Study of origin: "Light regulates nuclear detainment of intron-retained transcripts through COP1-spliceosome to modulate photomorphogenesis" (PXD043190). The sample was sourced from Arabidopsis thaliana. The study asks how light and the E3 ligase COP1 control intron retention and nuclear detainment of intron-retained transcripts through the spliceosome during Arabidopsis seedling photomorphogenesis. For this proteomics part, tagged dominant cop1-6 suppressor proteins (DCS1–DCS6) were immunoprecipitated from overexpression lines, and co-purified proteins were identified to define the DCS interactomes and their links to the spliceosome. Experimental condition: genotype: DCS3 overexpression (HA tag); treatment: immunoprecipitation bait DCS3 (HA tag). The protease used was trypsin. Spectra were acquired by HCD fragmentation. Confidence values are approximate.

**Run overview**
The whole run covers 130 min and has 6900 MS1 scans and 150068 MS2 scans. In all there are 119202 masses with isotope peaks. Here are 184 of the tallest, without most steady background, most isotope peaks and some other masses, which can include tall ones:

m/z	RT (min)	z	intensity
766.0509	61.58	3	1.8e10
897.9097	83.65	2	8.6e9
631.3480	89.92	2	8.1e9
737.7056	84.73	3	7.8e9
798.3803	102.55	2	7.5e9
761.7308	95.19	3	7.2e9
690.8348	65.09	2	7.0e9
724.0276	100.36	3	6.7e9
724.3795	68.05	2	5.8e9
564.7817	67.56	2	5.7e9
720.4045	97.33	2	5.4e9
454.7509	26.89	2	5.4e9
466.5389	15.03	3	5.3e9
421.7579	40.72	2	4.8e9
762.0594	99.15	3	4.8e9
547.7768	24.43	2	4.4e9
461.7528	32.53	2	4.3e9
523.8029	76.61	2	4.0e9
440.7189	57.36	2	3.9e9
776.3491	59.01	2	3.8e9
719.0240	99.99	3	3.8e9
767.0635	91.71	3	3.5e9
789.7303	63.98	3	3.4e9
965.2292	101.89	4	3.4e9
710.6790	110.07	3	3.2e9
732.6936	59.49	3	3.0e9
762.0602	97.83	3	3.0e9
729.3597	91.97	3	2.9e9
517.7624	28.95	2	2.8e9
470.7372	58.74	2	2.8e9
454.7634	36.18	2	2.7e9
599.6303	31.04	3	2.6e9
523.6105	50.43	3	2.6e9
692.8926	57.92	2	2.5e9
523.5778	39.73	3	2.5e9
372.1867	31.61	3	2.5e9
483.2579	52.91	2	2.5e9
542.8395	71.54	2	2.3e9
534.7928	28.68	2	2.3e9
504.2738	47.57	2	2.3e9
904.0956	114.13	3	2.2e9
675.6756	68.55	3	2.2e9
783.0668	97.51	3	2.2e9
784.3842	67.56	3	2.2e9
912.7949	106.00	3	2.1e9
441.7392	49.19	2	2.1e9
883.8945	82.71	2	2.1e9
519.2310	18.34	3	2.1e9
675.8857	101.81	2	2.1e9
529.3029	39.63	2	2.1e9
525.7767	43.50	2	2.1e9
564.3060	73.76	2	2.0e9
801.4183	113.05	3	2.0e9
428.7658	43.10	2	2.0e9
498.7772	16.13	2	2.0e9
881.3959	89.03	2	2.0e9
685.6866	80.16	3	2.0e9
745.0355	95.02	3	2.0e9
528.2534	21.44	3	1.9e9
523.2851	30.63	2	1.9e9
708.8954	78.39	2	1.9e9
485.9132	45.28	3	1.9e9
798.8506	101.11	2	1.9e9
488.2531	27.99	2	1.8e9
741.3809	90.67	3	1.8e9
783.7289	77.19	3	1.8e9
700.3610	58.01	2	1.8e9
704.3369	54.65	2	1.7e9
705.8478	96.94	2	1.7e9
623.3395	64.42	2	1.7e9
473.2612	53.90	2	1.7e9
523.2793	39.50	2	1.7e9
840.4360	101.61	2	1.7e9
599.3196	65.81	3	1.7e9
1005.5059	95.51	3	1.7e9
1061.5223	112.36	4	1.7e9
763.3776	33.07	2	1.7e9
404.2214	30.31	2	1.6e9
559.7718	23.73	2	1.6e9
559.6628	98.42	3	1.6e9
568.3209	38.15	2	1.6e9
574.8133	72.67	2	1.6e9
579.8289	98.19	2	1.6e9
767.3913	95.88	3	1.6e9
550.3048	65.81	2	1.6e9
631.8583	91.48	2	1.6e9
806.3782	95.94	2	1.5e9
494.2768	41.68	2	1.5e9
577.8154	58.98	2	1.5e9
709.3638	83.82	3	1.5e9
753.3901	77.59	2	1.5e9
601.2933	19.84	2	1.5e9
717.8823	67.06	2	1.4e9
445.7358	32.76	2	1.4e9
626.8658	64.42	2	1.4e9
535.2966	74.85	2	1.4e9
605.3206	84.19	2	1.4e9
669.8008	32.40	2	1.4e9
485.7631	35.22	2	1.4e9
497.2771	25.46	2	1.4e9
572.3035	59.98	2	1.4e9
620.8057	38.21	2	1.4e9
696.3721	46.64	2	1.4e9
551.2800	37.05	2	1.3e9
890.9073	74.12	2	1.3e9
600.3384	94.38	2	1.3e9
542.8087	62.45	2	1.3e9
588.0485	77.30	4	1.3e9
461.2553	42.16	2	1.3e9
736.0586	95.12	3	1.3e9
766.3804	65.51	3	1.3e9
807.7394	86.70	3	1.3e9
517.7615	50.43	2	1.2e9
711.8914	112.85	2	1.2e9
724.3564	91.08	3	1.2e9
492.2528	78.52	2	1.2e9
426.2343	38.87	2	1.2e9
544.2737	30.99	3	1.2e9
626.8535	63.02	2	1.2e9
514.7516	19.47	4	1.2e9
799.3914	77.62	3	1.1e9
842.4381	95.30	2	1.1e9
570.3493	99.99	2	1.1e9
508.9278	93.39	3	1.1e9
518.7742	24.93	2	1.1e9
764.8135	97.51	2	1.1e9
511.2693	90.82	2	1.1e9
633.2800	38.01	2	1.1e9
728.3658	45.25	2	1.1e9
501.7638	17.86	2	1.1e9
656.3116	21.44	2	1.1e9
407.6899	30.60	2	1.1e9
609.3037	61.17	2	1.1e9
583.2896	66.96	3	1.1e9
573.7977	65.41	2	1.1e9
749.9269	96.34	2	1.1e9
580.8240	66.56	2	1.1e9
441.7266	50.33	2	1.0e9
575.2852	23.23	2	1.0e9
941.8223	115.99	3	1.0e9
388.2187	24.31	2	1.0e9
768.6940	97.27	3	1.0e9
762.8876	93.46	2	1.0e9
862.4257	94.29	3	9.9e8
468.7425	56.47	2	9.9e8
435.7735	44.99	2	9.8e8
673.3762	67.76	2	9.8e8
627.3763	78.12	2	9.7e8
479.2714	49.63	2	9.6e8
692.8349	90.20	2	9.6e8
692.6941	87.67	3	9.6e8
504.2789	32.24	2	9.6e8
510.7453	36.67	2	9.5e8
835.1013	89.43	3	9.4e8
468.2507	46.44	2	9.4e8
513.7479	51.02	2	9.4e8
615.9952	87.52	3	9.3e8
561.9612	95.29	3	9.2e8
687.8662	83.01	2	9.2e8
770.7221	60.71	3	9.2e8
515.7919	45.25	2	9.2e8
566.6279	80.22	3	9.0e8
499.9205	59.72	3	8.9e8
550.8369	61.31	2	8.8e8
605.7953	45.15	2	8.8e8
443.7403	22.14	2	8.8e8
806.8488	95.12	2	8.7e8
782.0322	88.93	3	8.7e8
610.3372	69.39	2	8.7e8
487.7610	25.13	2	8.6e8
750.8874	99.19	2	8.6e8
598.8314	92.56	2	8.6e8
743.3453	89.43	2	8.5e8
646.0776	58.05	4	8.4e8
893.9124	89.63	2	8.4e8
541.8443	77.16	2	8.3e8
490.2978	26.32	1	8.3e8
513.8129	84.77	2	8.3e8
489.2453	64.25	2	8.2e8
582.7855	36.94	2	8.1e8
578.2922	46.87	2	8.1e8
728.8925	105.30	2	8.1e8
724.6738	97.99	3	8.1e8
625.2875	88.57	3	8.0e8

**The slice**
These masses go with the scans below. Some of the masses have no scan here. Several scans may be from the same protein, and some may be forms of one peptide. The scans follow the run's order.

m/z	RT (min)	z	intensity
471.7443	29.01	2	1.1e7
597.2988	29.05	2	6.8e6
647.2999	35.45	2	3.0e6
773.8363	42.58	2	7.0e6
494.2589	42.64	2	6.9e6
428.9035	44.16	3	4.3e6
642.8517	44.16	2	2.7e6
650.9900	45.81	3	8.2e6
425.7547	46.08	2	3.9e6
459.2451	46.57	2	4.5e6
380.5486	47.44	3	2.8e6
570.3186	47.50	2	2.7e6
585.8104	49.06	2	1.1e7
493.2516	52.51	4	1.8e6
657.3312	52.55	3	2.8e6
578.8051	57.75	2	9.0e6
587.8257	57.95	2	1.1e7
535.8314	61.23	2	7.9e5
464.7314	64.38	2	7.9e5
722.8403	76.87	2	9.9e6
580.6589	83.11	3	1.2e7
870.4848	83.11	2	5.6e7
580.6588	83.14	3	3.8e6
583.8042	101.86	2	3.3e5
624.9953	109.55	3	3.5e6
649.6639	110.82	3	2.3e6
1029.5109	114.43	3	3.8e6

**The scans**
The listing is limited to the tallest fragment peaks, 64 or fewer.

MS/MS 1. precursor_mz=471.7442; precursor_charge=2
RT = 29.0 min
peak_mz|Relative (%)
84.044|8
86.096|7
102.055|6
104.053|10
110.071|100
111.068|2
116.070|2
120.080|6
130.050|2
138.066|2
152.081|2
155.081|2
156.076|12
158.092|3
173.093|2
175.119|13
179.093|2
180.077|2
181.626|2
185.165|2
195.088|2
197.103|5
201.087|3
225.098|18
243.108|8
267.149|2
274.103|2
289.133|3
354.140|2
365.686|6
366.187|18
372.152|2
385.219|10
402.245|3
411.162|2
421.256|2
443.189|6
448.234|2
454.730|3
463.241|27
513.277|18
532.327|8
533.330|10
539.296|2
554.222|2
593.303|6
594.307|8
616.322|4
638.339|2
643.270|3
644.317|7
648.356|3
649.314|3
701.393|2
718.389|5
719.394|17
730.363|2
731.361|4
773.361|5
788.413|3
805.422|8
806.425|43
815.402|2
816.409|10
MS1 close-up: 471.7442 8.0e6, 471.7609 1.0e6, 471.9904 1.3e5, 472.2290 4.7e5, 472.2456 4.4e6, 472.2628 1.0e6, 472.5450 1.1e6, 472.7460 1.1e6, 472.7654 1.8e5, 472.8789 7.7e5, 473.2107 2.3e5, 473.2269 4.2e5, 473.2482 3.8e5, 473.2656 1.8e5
Likeliest peptide: HSADLLMR
Reliability: 0.98
Lower-ranked matches: none
From: Cycloartenol synthase (CAS1, P38605)
Fragment annotation:
ion	m/z
imm. L/I	86.096
imm. M	104.053
imm. H	110.071
y1-NH3	158.092
y1	175.119
a2	197.103
b2	225.098
int SAD	274.103
y2-NH3	289.133
b4	411.162
y4	532.327
y6	718.389
y7	805.422

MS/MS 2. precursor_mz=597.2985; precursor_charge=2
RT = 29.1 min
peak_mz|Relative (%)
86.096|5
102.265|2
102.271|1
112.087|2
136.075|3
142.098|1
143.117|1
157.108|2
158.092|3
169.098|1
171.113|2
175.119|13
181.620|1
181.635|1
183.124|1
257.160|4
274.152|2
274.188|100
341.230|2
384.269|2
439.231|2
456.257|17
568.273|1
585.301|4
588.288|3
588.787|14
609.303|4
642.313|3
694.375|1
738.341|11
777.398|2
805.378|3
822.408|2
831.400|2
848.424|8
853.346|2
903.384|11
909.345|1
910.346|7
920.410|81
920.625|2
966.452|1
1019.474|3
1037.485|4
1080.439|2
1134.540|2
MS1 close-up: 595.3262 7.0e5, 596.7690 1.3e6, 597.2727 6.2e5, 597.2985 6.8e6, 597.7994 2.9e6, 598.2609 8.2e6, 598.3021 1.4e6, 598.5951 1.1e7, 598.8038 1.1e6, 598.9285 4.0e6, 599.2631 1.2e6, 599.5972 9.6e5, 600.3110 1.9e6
Likeliest peptide: RALDEGYDVR
Reliability: 0.99
Lower-ranked matches: none
From: hypothetical protein (AT9943_LOCUS17567, A0A7G2F3G0)
Fragment annotation:
ion	m/z
imm. L/I	86.096
imm. R-NH3	112.087
imm. Y	136.075
y1-H2O	157.108
y1-NH3	158.092
y1	175.119
y2-NH3	257.160
y2	274.188
b3	341.230
b4-NH3	439.231
b4	456.257
b5-NH3	568.273
b5	585.301
precursor-H2O++	588.288
precursor-NH3++	588.787
y5	609.303
b6	642.313
y6	738.341
b7	805.378
b8-NH3	903.384
b8	920.410
y8	966.452
b9	1019.474
y9	1037.485

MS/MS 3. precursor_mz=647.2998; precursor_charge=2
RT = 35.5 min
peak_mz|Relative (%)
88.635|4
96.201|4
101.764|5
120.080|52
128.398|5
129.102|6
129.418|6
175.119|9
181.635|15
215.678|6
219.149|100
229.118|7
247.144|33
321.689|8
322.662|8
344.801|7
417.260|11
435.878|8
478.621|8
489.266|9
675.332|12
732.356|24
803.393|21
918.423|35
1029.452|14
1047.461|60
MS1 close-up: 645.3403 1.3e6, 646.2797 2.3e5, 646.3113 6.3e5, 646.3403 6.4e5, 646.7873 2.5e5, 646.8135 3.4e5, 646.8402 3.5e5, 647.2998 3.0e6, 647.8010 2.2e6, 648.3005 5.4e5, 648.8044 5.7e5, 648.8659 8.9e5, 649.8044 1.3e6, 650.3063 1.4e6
Likeliest peptide: FVEDAGGENIDK
Reliability: 0.99
Lower-ranked matches: none
From: hypothetical protein (AT9943_LOCUS4727, A0A7G2E3G1)
Fragment annotation:
ion	m/z
imm. F	120.080
y1-H2O	129.102
a2	219.149
int VE	229.118
b2	247.144
y4	489.266
y6	675.332
y7	732.356
y8	803.393
y9	918.423
y10-H2O	1029.452
y10	1047.461

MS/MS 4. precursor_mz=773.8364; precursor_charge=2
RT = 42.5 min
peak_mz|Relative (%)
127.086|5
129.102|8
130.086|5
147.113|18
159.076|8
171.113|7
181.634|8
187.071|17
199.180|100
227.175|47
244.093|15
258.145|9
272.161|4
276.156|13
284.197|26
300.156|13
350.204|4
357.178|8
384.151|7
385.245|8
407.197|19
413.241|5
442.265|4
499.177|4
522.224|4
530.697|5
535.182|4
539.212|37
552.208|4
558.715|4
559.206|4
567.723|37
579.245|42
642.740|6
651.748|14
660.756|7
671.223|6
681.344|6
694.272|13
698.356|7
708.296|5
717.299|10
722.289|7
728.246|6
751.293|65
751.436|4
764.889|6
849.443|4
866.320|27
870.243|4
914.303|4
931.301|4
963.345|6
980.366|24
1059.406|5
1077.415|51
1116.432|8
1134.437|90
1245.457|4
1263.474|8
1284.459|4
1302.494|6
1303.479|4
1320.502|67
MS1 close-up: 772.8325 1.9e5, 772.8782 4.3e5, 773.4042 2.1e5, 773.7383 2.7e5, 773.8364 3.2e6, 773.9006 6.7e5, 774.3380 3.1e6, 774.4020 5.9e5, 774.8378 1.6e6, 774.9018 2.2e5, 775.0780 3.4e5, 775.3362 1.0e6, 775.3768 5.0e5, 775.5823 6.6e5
Likeliest peptide: LLGEGPNDGDGDMEK
Reliability: 0.99
Lower-ranked matches: none
From: Cycloartenol synthase (CAS1, P38605)
Fragment annotation:
ion	m/z
y1-H2O	129.102
y1-NH3	130.086
y1	147.113
int GE-CO	159.076
int LG	171.113
int GE	187.071
a2	199.180
b2	227.175
int GEG	244.093
y2-H2O	258.145
y2	276.156
b3	284.197
int LGE	300.156
int LGEG	357.178
int GPND	384.151
a4	385.245
y3	407.197
b4	413.241
int PNDGD	499.177
y4	522.224
y10-NH3++	530.697
y10++	539.212
y11-H2O++	558.715
y11-NH3++	559.206
y11++	567.723
y5	579.245
y13-H2O++	651.748
y13++	660.756
y6	694.272
y14-H2O++	708.296
y14++	717.299
y7	751.293
y8	866.320
y9-NH3	963.345
y9	980.366
y10-H2O	1059.406
y10	1077.415
y11-H2O	1116.432
y11	1134.437
y12	1263.474
y13-H2O	1302.494
y13-NH3	1303.479
y13	1320.502

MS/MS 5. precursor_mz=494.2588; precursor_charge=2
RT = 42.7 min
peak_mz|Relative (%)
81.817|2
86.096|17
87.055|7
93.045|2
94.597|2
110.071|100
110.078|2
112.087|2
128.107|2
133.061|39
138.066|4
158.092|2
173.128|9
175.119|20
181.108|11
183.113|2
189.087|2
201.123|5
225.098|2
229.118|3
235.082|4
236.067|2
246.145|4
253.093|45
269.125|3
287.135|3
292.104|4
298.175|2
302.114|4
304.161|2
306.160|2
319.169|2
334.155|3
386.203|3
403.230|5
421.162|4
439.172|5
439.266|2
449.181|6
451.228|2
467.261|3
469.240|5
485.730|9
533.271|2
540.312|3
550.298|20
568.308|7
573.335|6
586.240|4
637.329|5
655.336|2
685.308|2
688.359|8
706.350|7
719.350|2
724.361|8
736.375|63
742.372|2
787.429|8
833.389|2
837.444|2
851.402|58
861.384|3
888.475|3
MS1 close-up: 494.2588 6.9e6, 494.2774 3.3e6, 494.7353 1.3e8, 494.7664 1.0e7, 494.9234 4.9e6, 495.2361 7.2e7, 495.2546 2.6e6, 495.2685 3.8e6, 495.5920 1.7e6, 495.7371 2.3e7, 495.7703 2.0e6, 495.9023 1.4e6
Likeliest peptide: TPVGGGVSSLN
Reliability: 0.98
Lower-ranked matches: none
From: hypothetical protein (AT9943_LOCUS17567, A0A7G2F3G0) (or a close relative)
Fragment annotation:
ion	m/z
imm. L/I	86.096
imm. N	87.055
y1	133.061
y2-NH3	229.118
y2	246.145
b3	298.175
b6-H2O	451.228
int PVGGGV	467.261
b6	469.240
a7	540.312
b7-H2O	550.298
b7	568.308
b8-H2O	637.329
b8	655.336
b9-H2O	724.361
b9	742.372
b10-H2O	837.444

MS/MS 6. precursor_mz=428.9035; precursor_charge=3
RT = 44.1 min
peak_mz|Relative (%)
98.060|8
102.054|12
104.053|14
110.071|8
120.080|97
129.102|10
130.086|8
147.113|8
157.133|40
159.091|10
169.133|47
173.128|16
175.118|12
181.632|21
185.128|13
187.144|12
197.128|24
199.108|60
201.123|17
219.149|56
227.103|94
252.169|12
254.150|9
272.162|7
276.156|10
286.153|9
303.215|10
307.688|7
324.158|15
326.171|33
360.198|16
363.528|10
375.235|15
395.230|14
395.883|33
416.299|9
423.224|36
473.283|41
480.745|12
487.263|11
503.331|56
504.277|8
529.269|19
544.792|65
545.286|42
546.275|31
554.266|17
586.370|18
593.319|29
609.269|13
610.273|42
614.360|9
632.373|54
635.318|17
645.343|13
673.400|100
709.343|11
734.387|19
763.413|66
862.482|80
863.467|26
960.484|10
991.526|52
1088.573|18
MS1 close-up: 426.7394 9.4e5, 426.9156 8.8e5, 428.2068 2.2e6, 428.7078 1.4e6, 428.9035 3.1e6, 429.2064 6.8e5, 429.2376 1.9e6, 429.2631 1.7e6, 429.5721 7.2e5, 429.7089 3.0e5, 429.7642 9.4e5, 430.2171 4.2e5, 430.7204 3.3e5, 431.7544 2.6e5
Likeliest peptide: VPPEVMESIRK
Reliability: 0.99
Lower-ranked matches: none
From: hypothetical protein (AT9943_LOCUS17567, A0A7G2F3G0)
Fragment annotation:
ion	m/z
imm. E	102.054
imm. M	104.053
y1-H2O	129.102
y1-NH3	130.086
y1	147.113
a2	169.133
b2	197.128
y4++	252.169
y2	303.215
y5-H2O++	307.688
int PPE	324.158
int PEV	326.171
y9+++	363.528
a4	395.230
y10+++	395.883
y3	416.299
b4	423.224
y8-H2O++	487.263
y4	503.331
b5-H2O	504.277
y9++	544.792
int PPEVM	554.266
y10++	593.319
y5-H2O	614.360
y5	632.373
b6-H2O	635.318
y6	763.413
y7	862.482
y8	991.526
y9	1088.573

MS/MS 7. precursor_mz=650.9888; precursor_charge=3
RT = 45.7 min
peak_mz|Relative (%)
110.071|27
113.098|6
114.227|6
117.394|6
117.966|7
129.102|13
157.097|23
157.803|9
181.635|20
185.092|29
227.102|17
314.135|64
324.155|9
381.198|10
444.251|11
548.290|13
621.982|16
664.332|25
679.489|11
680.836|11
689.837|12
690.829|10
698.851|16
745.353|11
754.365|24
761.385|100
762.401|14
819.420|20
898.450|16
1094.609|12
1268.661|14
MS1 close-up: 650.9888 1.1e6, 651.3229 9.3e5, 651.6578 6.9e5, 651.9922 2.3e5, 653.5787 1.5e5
Likeliest peptide: SPEIQQSSPVHPPEYQK
Reliability: 0.90
Lower-ranked matches: none
From: Alanine-tRNA ligase (At2g45060, Q94AZ5)
Fragment annotation:
ion	m/z
imm. H	110.071
y1-H2O	129.102
a2	157.097
b2	185.092
int PE	227.102
b3	314.135
y5-NH3++	324.155
y6++	381.198
y16+++	621.982
y5	664.332
y12-H2O++	689.837
y12++	698.851
y13-NH3++	754.365
y6	761.385
y14++	819.420
y7	898.450

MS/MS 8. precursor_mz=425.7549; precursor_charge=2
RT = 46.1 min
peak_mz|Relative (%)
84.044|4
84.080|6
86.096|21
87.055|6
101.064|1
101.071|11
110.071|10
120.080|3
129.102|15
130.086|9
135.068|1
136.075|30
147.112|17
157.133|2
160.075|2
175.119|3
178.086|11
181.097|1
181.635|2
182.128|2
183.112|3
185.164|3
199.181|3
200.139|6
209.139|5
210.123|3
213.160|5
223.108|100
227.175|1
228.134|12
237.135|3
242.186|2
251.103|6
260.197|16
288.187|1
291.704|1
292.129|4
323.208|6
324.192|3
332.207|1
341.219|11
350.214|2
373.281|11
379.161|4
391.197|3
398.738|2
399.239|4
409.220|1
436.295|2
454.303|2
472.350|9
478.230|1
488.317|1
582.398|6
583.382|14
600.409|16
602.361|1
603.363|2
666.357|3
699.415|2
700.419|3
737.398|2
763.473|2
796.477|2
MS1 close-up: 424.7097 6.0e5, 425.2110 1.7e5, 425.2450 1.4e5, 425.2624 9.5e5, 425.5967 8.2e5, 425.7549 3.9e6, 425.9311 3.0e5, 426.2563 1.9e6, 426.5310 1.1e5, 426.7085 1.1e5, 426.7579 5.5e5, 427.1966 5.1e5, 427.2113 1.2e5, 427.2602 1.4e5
Likeliest peptide: SYQVLLK
Reliability: 0.99
Lower-ranked matches: none
From: Protein MITOFERRINLIKE 1, chloroplastic (MFL1, Q9FHX2)
Fragment annotation:
ion	m/z
imm. Q-NH3	84.044
imm. K-NH3	84.080
imm. L/I	86.096
imm. Q	101.071
y1-H2O	129.102
y1-NH3	130.086
imm. Y	136.075
y1	147.112
int VL-CO	185.164
int LL-CO	199.181
int QV-CO	200.139
int VL	213.160
a2	223.108
int LL	227.175
int QV	228.134
y2-H2O	242.186
b2	251.103
y2	260.197
int YQ	292.129
int QVL	341.219
y3	373.281
b3	379.161
int YQV	391.197
int QVLL	454.303
y4	472.350
b4	478.230
y5-NH3	583.382
y5	600.409
y6	763.473

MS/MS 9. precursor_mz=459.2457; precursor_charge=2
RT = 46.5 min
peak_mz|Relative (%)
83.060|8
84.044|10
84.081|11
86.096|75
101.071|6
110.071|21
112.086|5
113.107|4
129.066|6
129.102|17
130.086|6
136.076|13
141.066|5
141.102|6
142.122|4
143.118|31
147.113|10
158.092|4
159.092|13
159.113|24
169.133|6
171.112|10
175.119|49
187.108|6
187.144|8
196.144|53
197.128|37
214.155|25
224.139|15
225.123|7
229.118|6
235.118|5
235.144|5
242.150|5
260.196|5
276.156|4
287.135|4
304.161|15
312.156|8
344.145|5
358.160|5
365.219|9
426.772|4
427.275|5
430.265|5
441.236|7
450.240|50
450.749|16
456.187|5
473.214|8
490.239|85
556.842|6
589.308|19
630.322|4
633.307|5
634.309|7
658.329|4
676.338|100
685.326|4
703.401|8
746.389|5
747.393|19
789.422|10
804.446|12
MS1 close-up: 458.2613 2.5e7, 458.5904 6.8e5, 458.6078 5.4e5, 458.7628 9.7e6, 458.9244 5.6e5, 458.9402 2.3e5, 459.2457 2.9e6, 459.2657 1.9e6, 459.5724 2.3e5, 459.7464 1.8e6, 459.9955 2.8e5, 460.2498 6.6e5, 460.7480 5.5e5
Likeliest peptide: QLSVWER
Reliability: 0.99
Lower-ranked matches: none
From: Protein MITOFERRINLIKE 1, chloroplastic (MFL1, Q9FHX2)
Fragment annotation:
ion	m/z
imm. E-H2O	84.044
imm. L/I	86.096
a1	101.071
imm. R-NH3	112.086
y1-NH3	158.092
imm. W	159.092
int SV-CO	159.113
y1	175.119
int SV	187.108
a2	214.155
b2-H2O	224.139
b2-NH3	225.123
b2	242.150
y2-NH3	287.135
y2	304.161
b3-NH3	312.156
precursor-H2O++	450.240
y3-NH3	473.214
y3	490.239
y4	589.308
y5-H2O	658.329
y5	676.338
y6	789.422

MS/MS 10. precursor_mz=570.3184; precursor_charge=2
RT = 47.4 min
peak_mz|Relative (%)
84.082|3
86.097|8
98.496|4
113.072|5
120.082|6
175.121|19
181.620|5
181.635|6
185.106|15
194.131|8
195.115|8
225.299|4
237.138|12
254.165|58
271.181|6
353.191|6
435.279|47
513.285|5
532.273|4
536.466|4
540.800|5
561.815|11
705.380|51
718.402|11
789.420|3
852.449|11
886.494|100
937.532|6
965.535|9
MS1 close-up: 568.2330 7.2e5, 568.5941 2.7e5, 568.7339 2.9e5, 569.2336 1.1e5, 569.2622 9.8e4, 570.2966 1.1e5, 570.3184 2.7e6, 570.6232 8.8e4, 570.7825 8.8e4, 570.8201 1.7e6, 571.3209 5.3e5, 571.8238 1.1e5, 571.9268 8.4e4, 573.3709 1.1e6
Likeliest peptide: PRPAPADFLR
Reliability: 0.99
Lower-ranked matches: none
From: hypothetical protein (AT9943_LOCUS17567, A0A7G2F3G0)
Fragment annotation:
ion	m/z
imm. L/I	86.097
imm. F	120.082
y1	175.121
b2-NH3	237.138
b2	254.165
y2-NH3	271.181
b7++	353.191
y3	435.279
y9-NH3++	513.285
precursor-NH3++	561.815
b7	705.380
y6	718.402
b8	852.449
y8	886.494
b9	965.535

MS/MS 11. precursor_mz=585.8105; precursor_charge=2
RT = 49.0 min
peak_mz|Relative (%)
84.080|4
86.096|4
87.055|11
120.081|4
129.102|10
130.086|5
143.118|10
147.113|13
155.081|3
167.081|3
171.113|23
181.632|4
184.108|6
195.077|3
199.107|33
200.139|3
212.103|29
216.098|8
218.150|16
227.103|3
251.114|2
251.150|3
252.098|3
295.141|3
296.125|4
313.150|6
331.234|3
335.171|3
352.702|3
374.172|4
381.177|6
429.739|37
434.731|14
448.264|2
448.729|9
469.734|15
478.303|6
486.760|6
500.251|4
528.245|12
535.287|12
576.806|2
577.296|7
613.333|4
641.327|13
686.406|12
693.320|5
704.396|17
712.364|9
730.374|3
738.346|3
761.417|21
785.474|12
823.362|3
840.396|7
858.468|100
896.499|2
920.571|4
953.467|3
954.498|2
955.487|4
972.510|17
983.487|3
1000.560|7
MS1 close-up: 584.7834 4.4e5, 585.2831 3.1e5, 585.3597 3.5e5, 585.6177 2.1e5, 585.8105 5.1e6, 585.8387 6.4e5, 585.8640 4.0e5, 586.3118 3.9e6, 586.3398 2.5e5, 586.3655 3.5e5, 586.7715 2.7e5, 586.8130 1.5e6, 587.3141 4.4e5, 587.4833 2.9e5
Likeliest peptide: TPNPGPEFIAK
Reliability: 0.99
Lower-ranked matches: none
From: Chloroplastic lipocalin (CHL, Q9STS7)
Fragment annotation:
ion	m/z
imm. K-NH3	84.080
imm. L/I	86.096
imm. N	87.055
imm. F	120.081
y1-H2O	129.102
y1-NH3	130.086
y1	147.113
int PG	155.081
a2	171.113
int PN-CO	184.108
b2	199.107
y2-H2O	200.139
int PN	212.103
y2	218.150
int PE	227.103
b3-H2O	295.141
b3-NH3	296.125
b3	313.150
y3	331.234
y6++	352.702
int PEF	374.172
int PGPE	381.177
y8++	429.739
y4	478.303
y9++	486.760
int PGPEF	528.245
y10++	535.287
precursor-H2O++	576.806
precursor-NH3++	577.296
int PGPEFI	641.327
b7	693.320
y6	704.396
y7	761.417
b8-NH3	823.362
y8	858.468
b9	953.467
y9-H2O	954.498
y9-NH3	955.487
y9	972.510

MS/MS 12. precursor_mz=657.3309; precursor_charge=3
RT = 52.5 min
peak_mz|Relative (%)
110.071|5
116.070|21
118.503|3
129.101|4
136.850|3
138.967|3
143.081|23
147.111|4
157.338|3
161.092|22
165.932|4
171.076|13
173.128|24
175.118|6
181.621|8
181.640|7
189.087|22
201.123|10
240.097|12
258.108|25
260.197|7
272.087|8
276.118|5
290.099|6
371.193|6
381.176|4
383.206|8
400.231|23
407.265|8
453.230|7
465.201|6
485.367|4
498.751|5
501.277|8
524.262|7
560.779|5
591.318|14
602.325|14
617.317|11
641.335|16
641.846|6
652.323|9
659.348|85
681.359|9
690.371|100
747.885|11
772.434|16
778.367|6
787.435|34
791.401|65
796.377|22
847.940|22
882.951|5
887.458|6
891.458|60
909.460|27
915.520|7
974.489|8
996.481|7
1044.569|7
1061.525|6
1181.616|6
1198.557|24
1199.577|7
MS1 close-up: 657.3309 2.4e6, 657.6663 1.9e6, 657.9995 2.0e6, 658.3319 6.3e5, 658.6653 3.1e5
Likeliest peptide: STSISDPTHEKPGPEFLK
Reliability: 0.99
Lower-ranked matches: none
From: Protein MITOFERRINLIKE 1, chloroplastic (MFL1, Q9FHX2)
Fragment annotation:
ion	m/z
imm. H	110.071
y1-H2O	129.101
y1	147.111
a2	161.092
b2-H2O	171.076
int SI-CO	173.128
b2	189.087
int SI	201.123
b3-H2O	258.108
y2	260.197
b3	276.118
b4-H2O	371.193
int PGPE	381.176
y3	407.265
y10++	591.318
y11++	641.846
y12-H2O++	681.359
y6	690.371
y13++	747.885
y7	787.435
y14++	791.401
y15++	847.940
y16-NH3++	882.951
y16++	891.458
y8	915.520
y9	1044.569
y10	1181.616

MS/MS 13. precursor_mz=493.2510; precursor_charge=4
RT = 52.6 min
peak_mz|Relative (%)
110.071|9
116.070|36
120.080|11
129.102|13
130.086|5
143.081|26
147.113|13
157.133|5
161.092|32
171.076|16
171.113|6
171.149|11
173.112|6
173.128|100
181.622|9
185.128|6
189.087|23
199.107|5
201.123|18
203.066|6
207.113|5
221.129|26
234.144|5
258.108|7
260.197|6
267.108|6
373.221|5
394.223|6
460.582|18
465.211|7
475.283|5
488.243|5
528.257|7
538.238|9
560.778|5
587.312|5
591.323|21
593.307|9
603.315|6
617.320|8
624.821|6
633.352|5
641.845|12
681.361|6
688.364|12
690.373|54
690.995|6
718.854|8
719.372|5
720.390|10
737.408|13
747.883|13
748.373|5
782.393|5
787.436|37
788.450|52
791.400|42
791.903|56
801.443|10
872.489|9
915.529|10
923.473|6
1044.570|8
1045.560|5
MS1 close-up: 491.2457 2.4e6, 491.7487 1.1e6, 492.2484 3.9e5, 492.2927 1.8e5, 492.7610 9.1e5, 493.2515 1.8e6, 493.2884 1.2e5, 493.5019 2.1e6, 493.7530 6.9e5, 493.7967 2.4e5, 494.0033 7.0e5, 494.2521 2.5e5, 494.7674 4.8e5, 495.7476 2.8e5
The same neutral mass as scan 12, at another charge and at about the same time. Recurring here: scan 12's y2, y7, y8, y9, y10++, y11++, y13++ and y14++.
Likeliest peptide: STSISDPTHEKPGPEFLK
Reliability: 0.99
Lower-ranked matches: none
From: Protein MITOFERRINLIKE 1, chloroplastic (MFL1, Q9FHX2)
Fragment annotation:
ion	m/z
imm. H	110.071
imm. F	120.080
y1-H2O	129.102
y1-NH3	130.086
y1	147.113
a2	161.092
b2-H2O	171.076
b2	189.087
b3-H2O	258.108
y2	260.197
y7++	394.223
y12+++	460.582
int PTHE	465.211
y10++	591.323
int PTHEK	593.307
y11++	641.845
y12-H2O++	681.361
y13++	747.883
y14-H2O++	782.393
y7	787.436
y14++	791.400
y14++ iso1	791.903
y8	915.529
y9	1044.570

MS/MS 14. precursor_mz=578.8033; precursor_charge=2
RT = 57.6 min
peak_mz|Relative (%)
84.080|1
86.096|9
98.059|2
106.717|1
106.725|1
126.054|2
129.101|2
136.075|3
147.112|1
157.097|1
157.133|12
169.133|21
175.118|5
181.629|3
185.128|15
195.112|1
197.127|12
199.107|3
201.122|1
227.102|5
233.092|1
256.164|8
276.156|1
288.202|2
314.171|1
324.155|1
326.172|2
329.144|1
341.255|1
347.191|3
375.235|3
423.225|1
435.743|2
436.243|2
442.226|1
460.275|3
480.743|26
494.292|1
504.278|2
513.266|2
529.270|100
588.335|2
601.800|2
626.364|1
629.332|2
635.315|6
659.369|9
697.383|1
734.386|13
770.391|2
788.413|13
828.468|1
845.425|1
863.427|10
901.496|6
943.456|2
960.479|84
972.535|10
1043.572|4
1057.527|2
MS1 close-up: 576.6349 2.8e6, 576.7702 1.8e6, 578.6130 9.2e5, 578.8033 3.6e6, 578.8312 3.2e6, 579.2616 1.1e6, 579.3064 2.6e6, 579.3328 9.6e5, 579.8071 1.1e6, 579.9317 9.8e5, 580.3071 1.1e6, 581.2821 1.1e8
Relative to scan 6, this peptide measures about 128.10 Da lighter. Shared peaks include scan 6's b2 and b4. Moved by the same mass: scan 6's y2 to 175.118 (y1 here), y3 to 288.202 (y2 here), y4 to 375.235 (y3 here), y5 to 504.278 (y4 here), y6 to 635.315 (y5 here).
Likeliest peptide: VPPEVMESIR
Reliability: 0.99
Lower-ranked matches: none
From: hypothetical protein (AT9943_LOCUS17567, A0A7G2F3G0)
Fragment annotation:
ion	m/z
imm. L/I	86.096
a2	169.133
y1	175.118
int PP	195.112
b2	197.127
int PE-CO	199.107
int SI	201.122
int PE	227.102
y2	288.202
int PPE	324.155
int PEV	326.172
y3	375.235
b4	423.225
y8++	480.743
y4	504.278
y9++	529.270
y5	635.315
y6	734.386
y7-H2O	845.425
y7	863.427
y8-NH3	943.456
y8	960.479
y9	1057.527

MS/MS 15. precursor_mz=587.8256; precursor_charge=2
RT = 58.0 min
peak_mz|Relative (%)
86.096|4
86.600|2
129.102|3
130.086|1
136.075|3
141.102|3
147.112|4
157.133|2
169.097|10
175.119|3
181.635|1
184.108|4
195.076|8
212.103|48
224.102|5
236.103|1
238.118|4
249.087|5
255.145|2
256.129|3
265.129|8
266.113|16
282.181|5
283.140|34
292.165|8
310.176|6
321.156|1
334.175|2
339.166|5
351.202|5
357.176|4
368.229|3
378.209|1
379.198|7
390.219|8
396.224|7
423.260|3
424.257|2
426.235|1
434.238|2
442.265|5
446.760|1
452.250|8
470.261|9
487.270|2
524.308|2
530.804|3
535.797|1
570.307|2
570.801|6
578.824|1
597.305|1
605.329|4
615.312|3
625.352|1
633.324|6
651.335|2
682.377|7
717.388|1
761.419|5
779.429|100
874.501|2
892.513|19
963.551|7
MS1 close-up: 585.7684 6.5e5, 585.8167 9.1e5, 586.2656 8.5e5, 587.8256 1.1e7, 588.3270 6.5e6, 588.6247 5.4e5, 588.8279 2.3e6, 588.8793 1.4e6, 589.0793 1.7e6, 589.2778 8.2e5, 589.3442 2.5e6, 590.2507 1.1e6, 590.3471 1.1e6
Likeliest peptide: NPALPGTTLYK
Reliability: 0.99
Lower-ranked matches: none
From: Protein RESISTANCE TO PHYTOPHTHORA 1, chloroplastic (RPH1, Q9ZU82)
Fragment annotation:
ion	m/z
imm. L/I	86.096
y1-H2O	129.102
y1-NH3	130.086
imm. Y	136.075
int PA-CO	141.102
y1	147.112
int PA	169.097
a2	184.108
b2-NH3	195.076
b2	212.103
int PGT-H2O	238.118
a3	255.145
int PGT	256.129
b3-H2O	265.129
b3-NH3	266.113
int PAL	282.181
b3	283.140
y2-H2O	292.165
y2	310.176
int PGTT	357.176
a4	368.229
b4-H2O	378.209
b4-NH3	379.198
y7++	390.219
b4	396.224
y3	423.260
y8++	446.760
int PGTTL	470.261
y4	524.308
y10++	530.804
precursor-H2O++	578.824
y5	625.352
int PGTTLY	633.324
y6	682.377
y7-H2O	761.419
y7	779.429
y8-H2O	874.501
y8	892.513
y9	963.551

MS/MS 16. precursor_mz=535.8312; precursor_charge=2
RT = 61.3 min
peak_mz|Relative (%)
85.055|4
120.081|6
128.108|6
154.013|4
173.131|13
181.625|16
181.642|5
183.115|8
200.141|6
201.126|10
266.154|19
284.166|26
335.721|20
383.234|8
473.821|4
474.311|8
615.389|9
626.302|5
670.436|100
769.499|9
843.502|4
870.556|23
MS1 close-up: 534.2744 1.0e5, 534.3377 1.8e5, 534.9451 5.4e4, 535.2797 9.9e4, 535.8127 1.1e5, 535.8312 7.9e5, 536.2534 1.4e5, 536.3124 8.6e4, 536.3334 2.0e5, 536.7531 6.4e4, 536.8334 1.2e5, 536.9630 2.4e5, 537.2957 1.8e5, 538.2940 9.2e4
Likeliest peptide: VTTVPVSVLR
Reliability: 0.90
Lower-ranked matches: none
From: hypothetical protein (AT9943_LOCUS17567, A0A7G2F3G0)
Fragment annotation:
ion	m/z
a2	173.131
b2-H2O	183.115
b2	201.126
b3-H2O	284.166
y6++	335.721
b4-H2O	383.234
y4	474.311
y6	670.436
y7	769.499
y8	870.556

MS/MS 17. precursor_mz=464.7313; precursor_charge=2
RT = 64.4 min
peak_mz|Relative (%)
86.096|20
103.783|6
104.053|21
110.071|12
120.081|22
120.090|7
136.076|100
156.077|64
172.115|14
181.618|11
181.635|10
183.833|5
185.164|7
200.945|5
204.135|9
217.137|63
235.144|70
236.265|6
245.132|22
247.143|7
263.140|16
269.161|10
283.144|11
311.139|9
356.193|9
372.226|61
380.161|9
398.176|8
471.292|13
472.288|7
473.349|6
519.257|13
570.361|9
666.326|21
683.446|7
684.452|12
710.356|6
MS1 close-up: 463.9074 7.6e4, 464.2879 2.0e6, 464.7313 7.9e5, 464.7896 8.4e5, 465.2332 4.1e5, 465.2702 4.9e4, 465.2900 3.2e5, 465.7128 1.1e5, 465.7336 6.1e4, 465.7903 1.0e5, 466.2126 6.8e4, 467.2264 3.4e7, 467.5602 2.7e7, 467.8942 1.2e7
Likeliest peptide: YVFYSIH
Reliability: 0.99
Lower-ranked matches: none
From: hypothetical protein (AT9943_LOCUS17567, A0A7G2F3G0)
Fragment annotation:
ion	m/z
imm. L/I	86.096
imm. H	110.071
imm. F	120.081
imm. Y	136.076
y1	156.077
a2	235.144
b2-H2O	245.132
int VF	247.143
b2	263.140
y2	269.161
int FY-CO	283.144
int FY	311.139
y3	356.193
y4	519.257
y5	666.326

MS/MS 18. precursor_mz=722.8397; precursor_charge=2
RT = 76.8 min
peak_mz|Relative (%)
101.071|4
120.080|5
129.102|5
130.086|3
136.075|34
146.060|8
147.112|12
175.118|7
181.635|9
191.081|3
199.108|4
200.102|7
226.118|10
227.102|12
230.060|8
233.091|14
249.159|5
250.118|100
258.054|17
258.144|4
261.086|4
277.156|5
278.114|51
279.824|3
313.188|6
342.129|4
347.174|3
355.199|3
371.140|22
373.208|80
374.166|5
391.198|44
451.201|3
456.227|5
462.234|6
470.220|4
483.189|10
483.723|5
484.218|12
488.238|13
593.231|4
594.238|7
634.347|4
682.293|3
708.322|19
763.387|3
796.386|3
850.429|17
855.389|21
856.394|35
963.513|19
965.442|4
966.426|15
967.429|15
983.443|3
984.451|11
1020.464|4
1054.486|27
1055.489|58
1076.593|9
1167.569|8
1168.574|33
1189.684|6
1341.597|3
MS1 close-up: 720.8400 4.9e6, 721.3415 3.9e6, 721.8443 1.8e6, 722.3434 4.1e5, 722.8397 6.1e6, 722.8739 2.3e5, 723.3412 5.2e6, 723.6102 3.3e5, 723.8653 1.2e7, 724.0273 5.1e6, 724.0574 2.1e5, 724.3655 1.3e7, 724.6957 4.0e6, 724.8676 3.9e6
Likeliest peptide: NYLAQFGYDPEK
Reliability: 0.99
Lower-ranked matches: none
From: Chloroplastic lipocalin (CHL, Q9STS7)
Fragment annotation:
ion	m/z
imm. Q	101.071
imm. F	120.080
y1-H2O	129.102
y1-NH3	130.086
imm. Y	136.075
y1	147.112
int PE-CO	199.108
int AQ	200.102
int PE	227.102
int YL-CO	249.159
a2	250.118
y2-H2O	258.144
b2-NH3	261.086
int YL	277.156
b2	278.114
int LAQ	313.188
int DPE	342.129
int AQF	347.174
y3-H2O	355.199
y3	373.208
b3	391.198
b4	462.234
int FGYD	483.189
y4	488.238
y6	708.322
y7	855.389
y8-H2O	965.442
y8-NH3	966.426
y8-NH3 iso1	967.429
y8	983.443
y9	1054.486
y10	1167.569

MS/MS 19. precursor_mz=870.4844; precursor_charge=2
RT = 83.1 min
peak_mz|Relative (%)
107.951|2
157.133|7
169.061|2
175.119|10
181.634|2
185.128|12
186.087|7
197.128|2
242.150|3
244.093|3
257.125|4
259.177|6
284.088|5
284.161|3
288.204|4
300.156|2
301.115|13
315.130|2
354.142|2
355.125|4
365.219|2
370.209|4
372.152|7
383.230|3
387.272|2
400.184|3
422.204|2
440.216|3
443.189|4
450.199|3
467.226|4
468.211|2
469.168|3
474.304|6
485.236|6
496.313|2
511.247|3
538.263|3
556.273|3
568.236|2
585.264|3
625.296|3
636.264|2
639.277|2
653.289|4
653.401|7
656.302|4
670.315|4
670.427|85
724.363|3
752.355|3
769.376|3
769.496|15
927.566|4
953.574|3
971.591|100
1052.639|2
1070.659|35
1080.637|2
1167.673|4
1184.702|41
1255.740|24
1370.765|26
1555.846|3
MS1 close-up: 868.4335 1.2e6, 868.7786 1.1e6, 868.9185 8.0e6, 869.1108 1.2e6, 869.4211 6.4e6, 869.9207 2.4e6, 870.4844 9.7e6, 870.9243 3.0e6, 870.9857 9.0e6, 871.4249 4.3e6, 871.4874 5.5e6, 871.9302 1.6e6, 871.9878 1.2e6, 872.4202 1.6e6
Relative to scan 16, the neutral mass is about 669.31 Da heavier. The peaks in common include scan 16's y4, y6 and y7.
Likeliest peptide: LAGQDANVTTVPVSVLR
Reliability: 0.99
Lower-ranked matches: none
From: hypothetical protein (AT9943_LOCUS17567, A0A7G2F3G0)
Fragment annotation:
ion	m/z
a2	157.133
y1	175.119
b2	185.128
int GQ	186.087
int VP	197.128
b3	242.150
int QD	244.093
int AGQ	257.125
int PVS	284.161
y2	288.204
int GQD	301.115
int QDA	315.130
b4	370.209
int AGQD	372.152
int VPVS	383.230
y3	387.272
int DANV	400.184
b5-H2O	467.226
b5-NH3	468.211
y4	474.304
b5	485.236
int PVSVL	496.313
b6-H2O	538.263
b6	556.273
b7-NH3	653.289
y6-NH3	653.401
b7	670.315
y6	670.427
b8-NH3	752.355
y7	769.496
y9-H2O	953.574
y9	971.591
y10-H2O	1052.639
y10	1070.659
y11-NH3	1167.673
y11	1184.702
y12	1255.740
y13	1370.765
y15	1555.846

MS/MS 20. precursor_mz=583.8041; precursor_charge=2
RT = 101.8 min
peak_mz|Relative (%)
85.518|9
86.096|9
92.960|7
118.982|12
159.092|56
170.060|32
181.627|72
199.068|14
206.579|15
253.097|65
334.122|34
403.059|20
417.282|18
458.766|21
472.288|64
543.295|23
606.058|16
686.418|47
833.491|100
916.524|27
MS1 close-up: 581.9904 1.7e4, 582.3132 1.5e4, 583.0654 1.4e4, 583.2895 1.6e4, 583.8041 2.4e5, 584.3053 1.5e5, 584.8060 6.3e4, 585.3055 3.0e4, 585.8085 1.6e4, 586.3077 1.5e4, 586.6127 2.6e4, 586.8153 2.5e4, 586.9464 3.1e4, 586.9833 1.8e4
Likeliest peptide: WM(ox)FTIPSLR
Reliability: 0.80
Lower-ranked matches: none of these (0.20)
From: Protein RESISTANCE TO PHYTOPHTHORA 1, chloroplastic (RPH1, Q9ZU82), if the peptide is right
Fragment annotation:
ion	m/z
imm. L/I	86.096
imm. W	159.092
b2	334.122
y4	472.288
y6	686.418
y7	833.491
y8-CH4SO	916.524

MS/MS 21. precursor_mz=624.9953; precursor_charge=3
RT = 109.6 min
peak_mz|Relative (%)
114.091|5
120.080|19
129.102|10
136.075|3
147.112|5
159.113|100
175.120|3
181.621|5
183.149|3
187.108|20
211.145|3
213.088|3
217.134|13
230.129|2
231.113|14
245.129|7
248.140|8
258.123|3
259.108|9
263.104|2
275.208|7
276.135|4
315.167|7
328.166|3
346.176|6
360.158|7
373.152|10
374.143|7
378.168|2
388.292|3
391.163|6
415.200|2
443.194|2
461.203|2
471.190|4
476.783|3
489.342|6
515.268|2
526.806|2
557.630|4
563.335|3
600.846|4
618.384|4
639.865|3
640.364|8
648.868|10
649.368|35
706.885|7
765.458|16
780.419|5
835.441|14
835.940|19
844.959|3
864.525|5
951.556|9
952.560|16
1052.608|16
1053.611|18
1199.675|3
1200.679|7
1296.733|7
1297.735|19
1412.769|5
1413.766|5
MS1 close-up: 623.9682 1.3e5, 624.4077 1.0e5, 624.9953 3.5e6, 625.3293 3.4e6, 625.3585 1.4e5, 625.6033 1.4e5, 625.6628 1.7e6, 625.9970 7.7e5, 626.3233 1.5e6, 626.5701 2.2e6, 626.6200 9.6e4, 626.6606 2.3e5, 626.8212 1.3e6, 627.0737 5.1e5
Likeliest peptide: SVQFDPFTSVFETLKK
Reliability: 0.99
Lower-ranked matches: none
From: Chloroplastic lipocalin (CHL, Q9STS7)
Fragment annotation:
ion	m/z
imm. F	120.080
y1-H2O	129.102
y1	147.112
a2	159.113
b2	187.108
int DP	213.088
int PF-CO	217.134
int PF	245.129
int QF-CO	248.140
int FD	263.104
y2	275.208
int QF	276.135
b3	315.167
int PFT-H2O	328.166
int PFT	346.176
int FDP	360.158
int FET	378.168
y3	388.292
int QFD	391.163
int DPFT	461.203
y4	489.342
y9++	526.806
y5	618.384
y11-H2O++	639.865
y11-NH3++	640.364
y11++	648.868
y6	765.458
y14-NH3++	835.441
y14-NH3++ iso1	835.940
y7	864.525
y8	951.556
y9	1052.608
y9 iso1	1053.611
y10	1199.675
y11	1296.733

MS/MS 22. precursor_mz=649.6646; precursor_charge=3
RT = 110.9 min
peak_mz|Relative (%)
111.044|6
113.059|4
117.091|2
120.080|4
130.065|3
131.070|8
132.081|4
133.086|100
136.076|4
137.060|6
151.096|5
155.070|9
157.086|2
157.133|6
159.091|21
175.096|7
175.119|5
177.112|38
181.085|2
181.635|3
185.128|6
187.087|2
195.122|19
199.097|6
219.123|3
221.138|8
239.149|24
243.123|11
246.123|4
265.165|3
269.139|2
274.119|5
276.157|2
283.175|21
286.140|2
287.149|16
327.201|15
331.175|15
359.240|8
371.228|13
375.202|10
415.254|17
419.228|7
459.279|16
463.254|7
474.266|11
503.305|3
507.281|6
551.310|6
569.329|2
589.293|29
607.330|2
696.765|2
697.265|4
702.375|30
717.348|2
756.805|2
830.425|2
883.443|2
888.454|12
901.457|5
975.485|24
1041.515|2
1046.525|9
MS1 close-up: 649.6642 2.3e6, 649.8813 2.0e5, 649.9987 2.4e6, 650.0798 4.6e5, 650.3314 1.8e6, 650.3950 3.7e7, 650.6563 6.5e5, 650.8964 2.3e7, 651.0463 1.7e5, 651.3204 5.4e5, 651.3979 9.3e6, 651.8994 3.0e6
Likeliest peptide: IATTTVENAASWIDDALR
Reliability: 0.99
Lower-ranked matches: none
From: Alanine-tRNA ligase (At2g45060, Q94AZ5)
Fragment annotation:
ion	m/z
a2	157.133
imm. W	159.091
y1	175.119
b2	185.128
y3	359.240
y4	474.266
b6-H2O	569.329
y5	589.293
y6	702.375
b8	830.425
b9-H2O	883.443
y7	888.454
b9	901.457
y8	975.485
b11-H2O	1041.515
y9	1046.525

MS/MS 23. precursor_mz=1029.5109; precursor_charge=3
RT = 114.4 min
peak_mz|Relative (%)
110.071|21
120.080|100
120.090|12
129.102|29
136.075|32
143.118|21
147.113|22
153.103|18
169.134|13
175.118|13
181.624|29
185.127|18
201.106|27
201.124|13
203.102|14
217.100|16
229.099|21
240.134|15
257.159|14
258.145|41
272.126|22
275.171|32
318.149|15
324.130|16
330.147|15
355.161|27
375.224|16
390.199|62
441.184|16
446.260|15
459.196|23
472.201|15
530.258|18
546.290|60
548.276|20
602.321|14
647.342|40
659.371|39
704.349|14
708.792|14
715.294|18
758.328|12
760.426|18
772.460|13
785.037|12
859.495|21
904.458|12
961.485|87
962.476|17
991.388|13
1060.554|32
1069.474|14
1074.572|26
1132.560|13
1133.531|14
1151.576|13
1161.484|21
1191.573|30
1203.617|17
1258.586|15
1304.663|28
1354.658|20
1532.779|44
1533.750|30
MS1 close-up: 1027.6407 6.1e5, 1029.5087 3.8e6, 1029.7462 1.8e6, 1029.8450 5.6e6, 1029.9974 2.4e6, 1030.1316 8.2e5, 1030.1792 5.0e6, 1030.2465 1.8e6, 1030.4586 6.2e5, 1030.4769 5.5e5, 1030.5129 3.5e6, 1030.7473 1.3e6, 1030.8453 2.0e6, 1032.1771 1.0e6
Likeliest peptide: LAFSEVLSSDTVFSAPMTETNSLLGVDQK
Reliability: 0.99
Lower-ranked matches: none
From: hypothetical protein (AT9943_LOCUS17567, A0A7G2F3G0)
Fragment annotation:
ion	m/z
imm. F	120.080
y1-H2O	129.102
y1	147.113
b2	185.127
int PM-CO	201.106
int LS	201.124
int PM	229.099
y2-H2O	257.159
y2-NH3	258.145
int GVD	272.126
y2	275.171
int PMT	330.147
y3	390.199
b5-H2O	530.258
y5	546.290
b5	548.276
y11++	602.321
b6	647.342
y6	659.371
b7	760.426
y7	772.460
y8	859.495
y10	1074.572
b11-H2O	1132.560
y11	1203.617
y12	1304.663
y14	1532.779

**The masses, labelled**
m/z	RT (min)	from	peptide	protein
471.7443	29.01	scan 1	HSADLLMR	CAS1
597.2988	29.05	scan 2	RALDEGYDVR	hypothetical protein (A0A7G2F3G0)
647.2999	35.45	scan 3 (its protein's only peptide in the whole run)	FVEDAGGENIDK	hypothetical protein (A0A7G2E3G1) (rests on one peptide)
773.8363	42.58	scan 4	LLGEGPNDGDGDMEK	CAS1
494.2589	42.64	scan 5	TPVGGGVSSLN	hypothetical protein (A0A7G2F3G0) (or a close relative)
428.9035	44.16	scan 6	VPPEVMESIRK	hypothetical protein (A0A7G2F3G0)
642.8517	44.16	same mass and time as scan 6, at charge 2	VPPEVMESIRK	hypothetical protein (A0A7G2F3G0)
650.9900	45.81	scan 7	SPEIQQSSPVHPPEYQK	Alanine-tRNA ligase (Q94AZ5)
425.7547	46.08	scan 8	SYQVLLK	MFL1
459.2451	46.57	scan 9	QLSVWER	MFL1
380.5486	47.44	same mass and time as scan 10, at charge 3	PRPAPADFLR	hypothetical protein (A0A7G2F3G0)
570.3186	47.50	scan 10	PRPAPADFLR	hypothetical protein (A0A7G2F3G0)
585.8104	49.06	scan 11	TPNPGPEFIAK	CHL
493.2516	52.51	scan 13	STSISDPTHEKPGPEFLK	MFL1
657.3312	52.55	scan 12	STSISDPTHEKPGPEFLK	MFL1
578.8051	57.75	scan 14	VPPEVMESIR	hypothetical protein (A0A7G2F3G0)
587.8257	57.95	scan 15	NPALPGTTLYK	RPH1
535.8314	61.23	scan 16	VTTVPVSVLR	hypothetical protein (A0A7G2F3G0)
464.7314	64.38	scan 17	YVFYSIH	hypothetical protein (A0A7G2F3G0)
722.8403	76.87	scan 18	NYLAQFGYDPEK	CHL
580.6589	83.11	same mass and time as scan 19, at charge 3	LAGQDANVTTVPVSVLR	hypothetical protein (A0A7G2F3G0)
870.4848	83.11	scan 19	LAGQDANVTTVPVSVLR	hypothetical protein (A0A7G2F3G0)
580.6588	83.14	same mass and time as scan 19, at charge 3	LAGQDANVTTVPVSVLR	hypothetical protein (A0A7G2F3G0)
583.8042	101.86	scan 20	WM(ox)FTIPSLR (uncertain)	RPH1, if the peptide is right
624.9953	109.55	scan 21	SVQFDPFTSVFETLKK	CHL
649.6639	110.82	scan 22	IATTTVENAASWIDDALR	Alanine-tRNA ligase (Q94AZ5)
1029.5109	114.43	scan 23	LAFSEVLSSDTVFSAPMTETNSLLGVDQK	hypothetical protein (A0A7G2F3G0)

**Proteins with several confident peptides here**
- Scans 1 and 4: 2 peptides of Cycloartenol synthase (CAS1, P38605). These scans cover residues 57-64 and 186-200 of its 759 residues.
- Scans 2, 5, 6, 10, 14, 16, 17, 19 and 23: 9 peptides of hypothetical protein (AT9943_LOCUS17567, A0A7G2F3G0). These scans cover residues 81-91, 102-112, 455-464, 469-478, 540-546, 655-671 and 690-718 of its 752 residues. 1 of the peptides could also come from a close relative.
- Scans 7 and 22: 2 peptides of Alanine-tRNA ligase (At2g45060, Q94AZ5). These scans cover residues 17-51 of its 272 residues.
- Scans 8, 9, 12 and 13: 3 peptides of Protein MITOFERRINLIKE 1, chloroplastic (MFL1, Q9FHX2). These scans cover residues 72-89, 107-113 and 244-250 of its 412 residues.
- Scans 11, 18 and 21: 3 peptides of Chloroplastic lipocalin (CHL, Q9STS7). These scans cover residues 267-277, 280-291 and 331-346 of its 353 residues.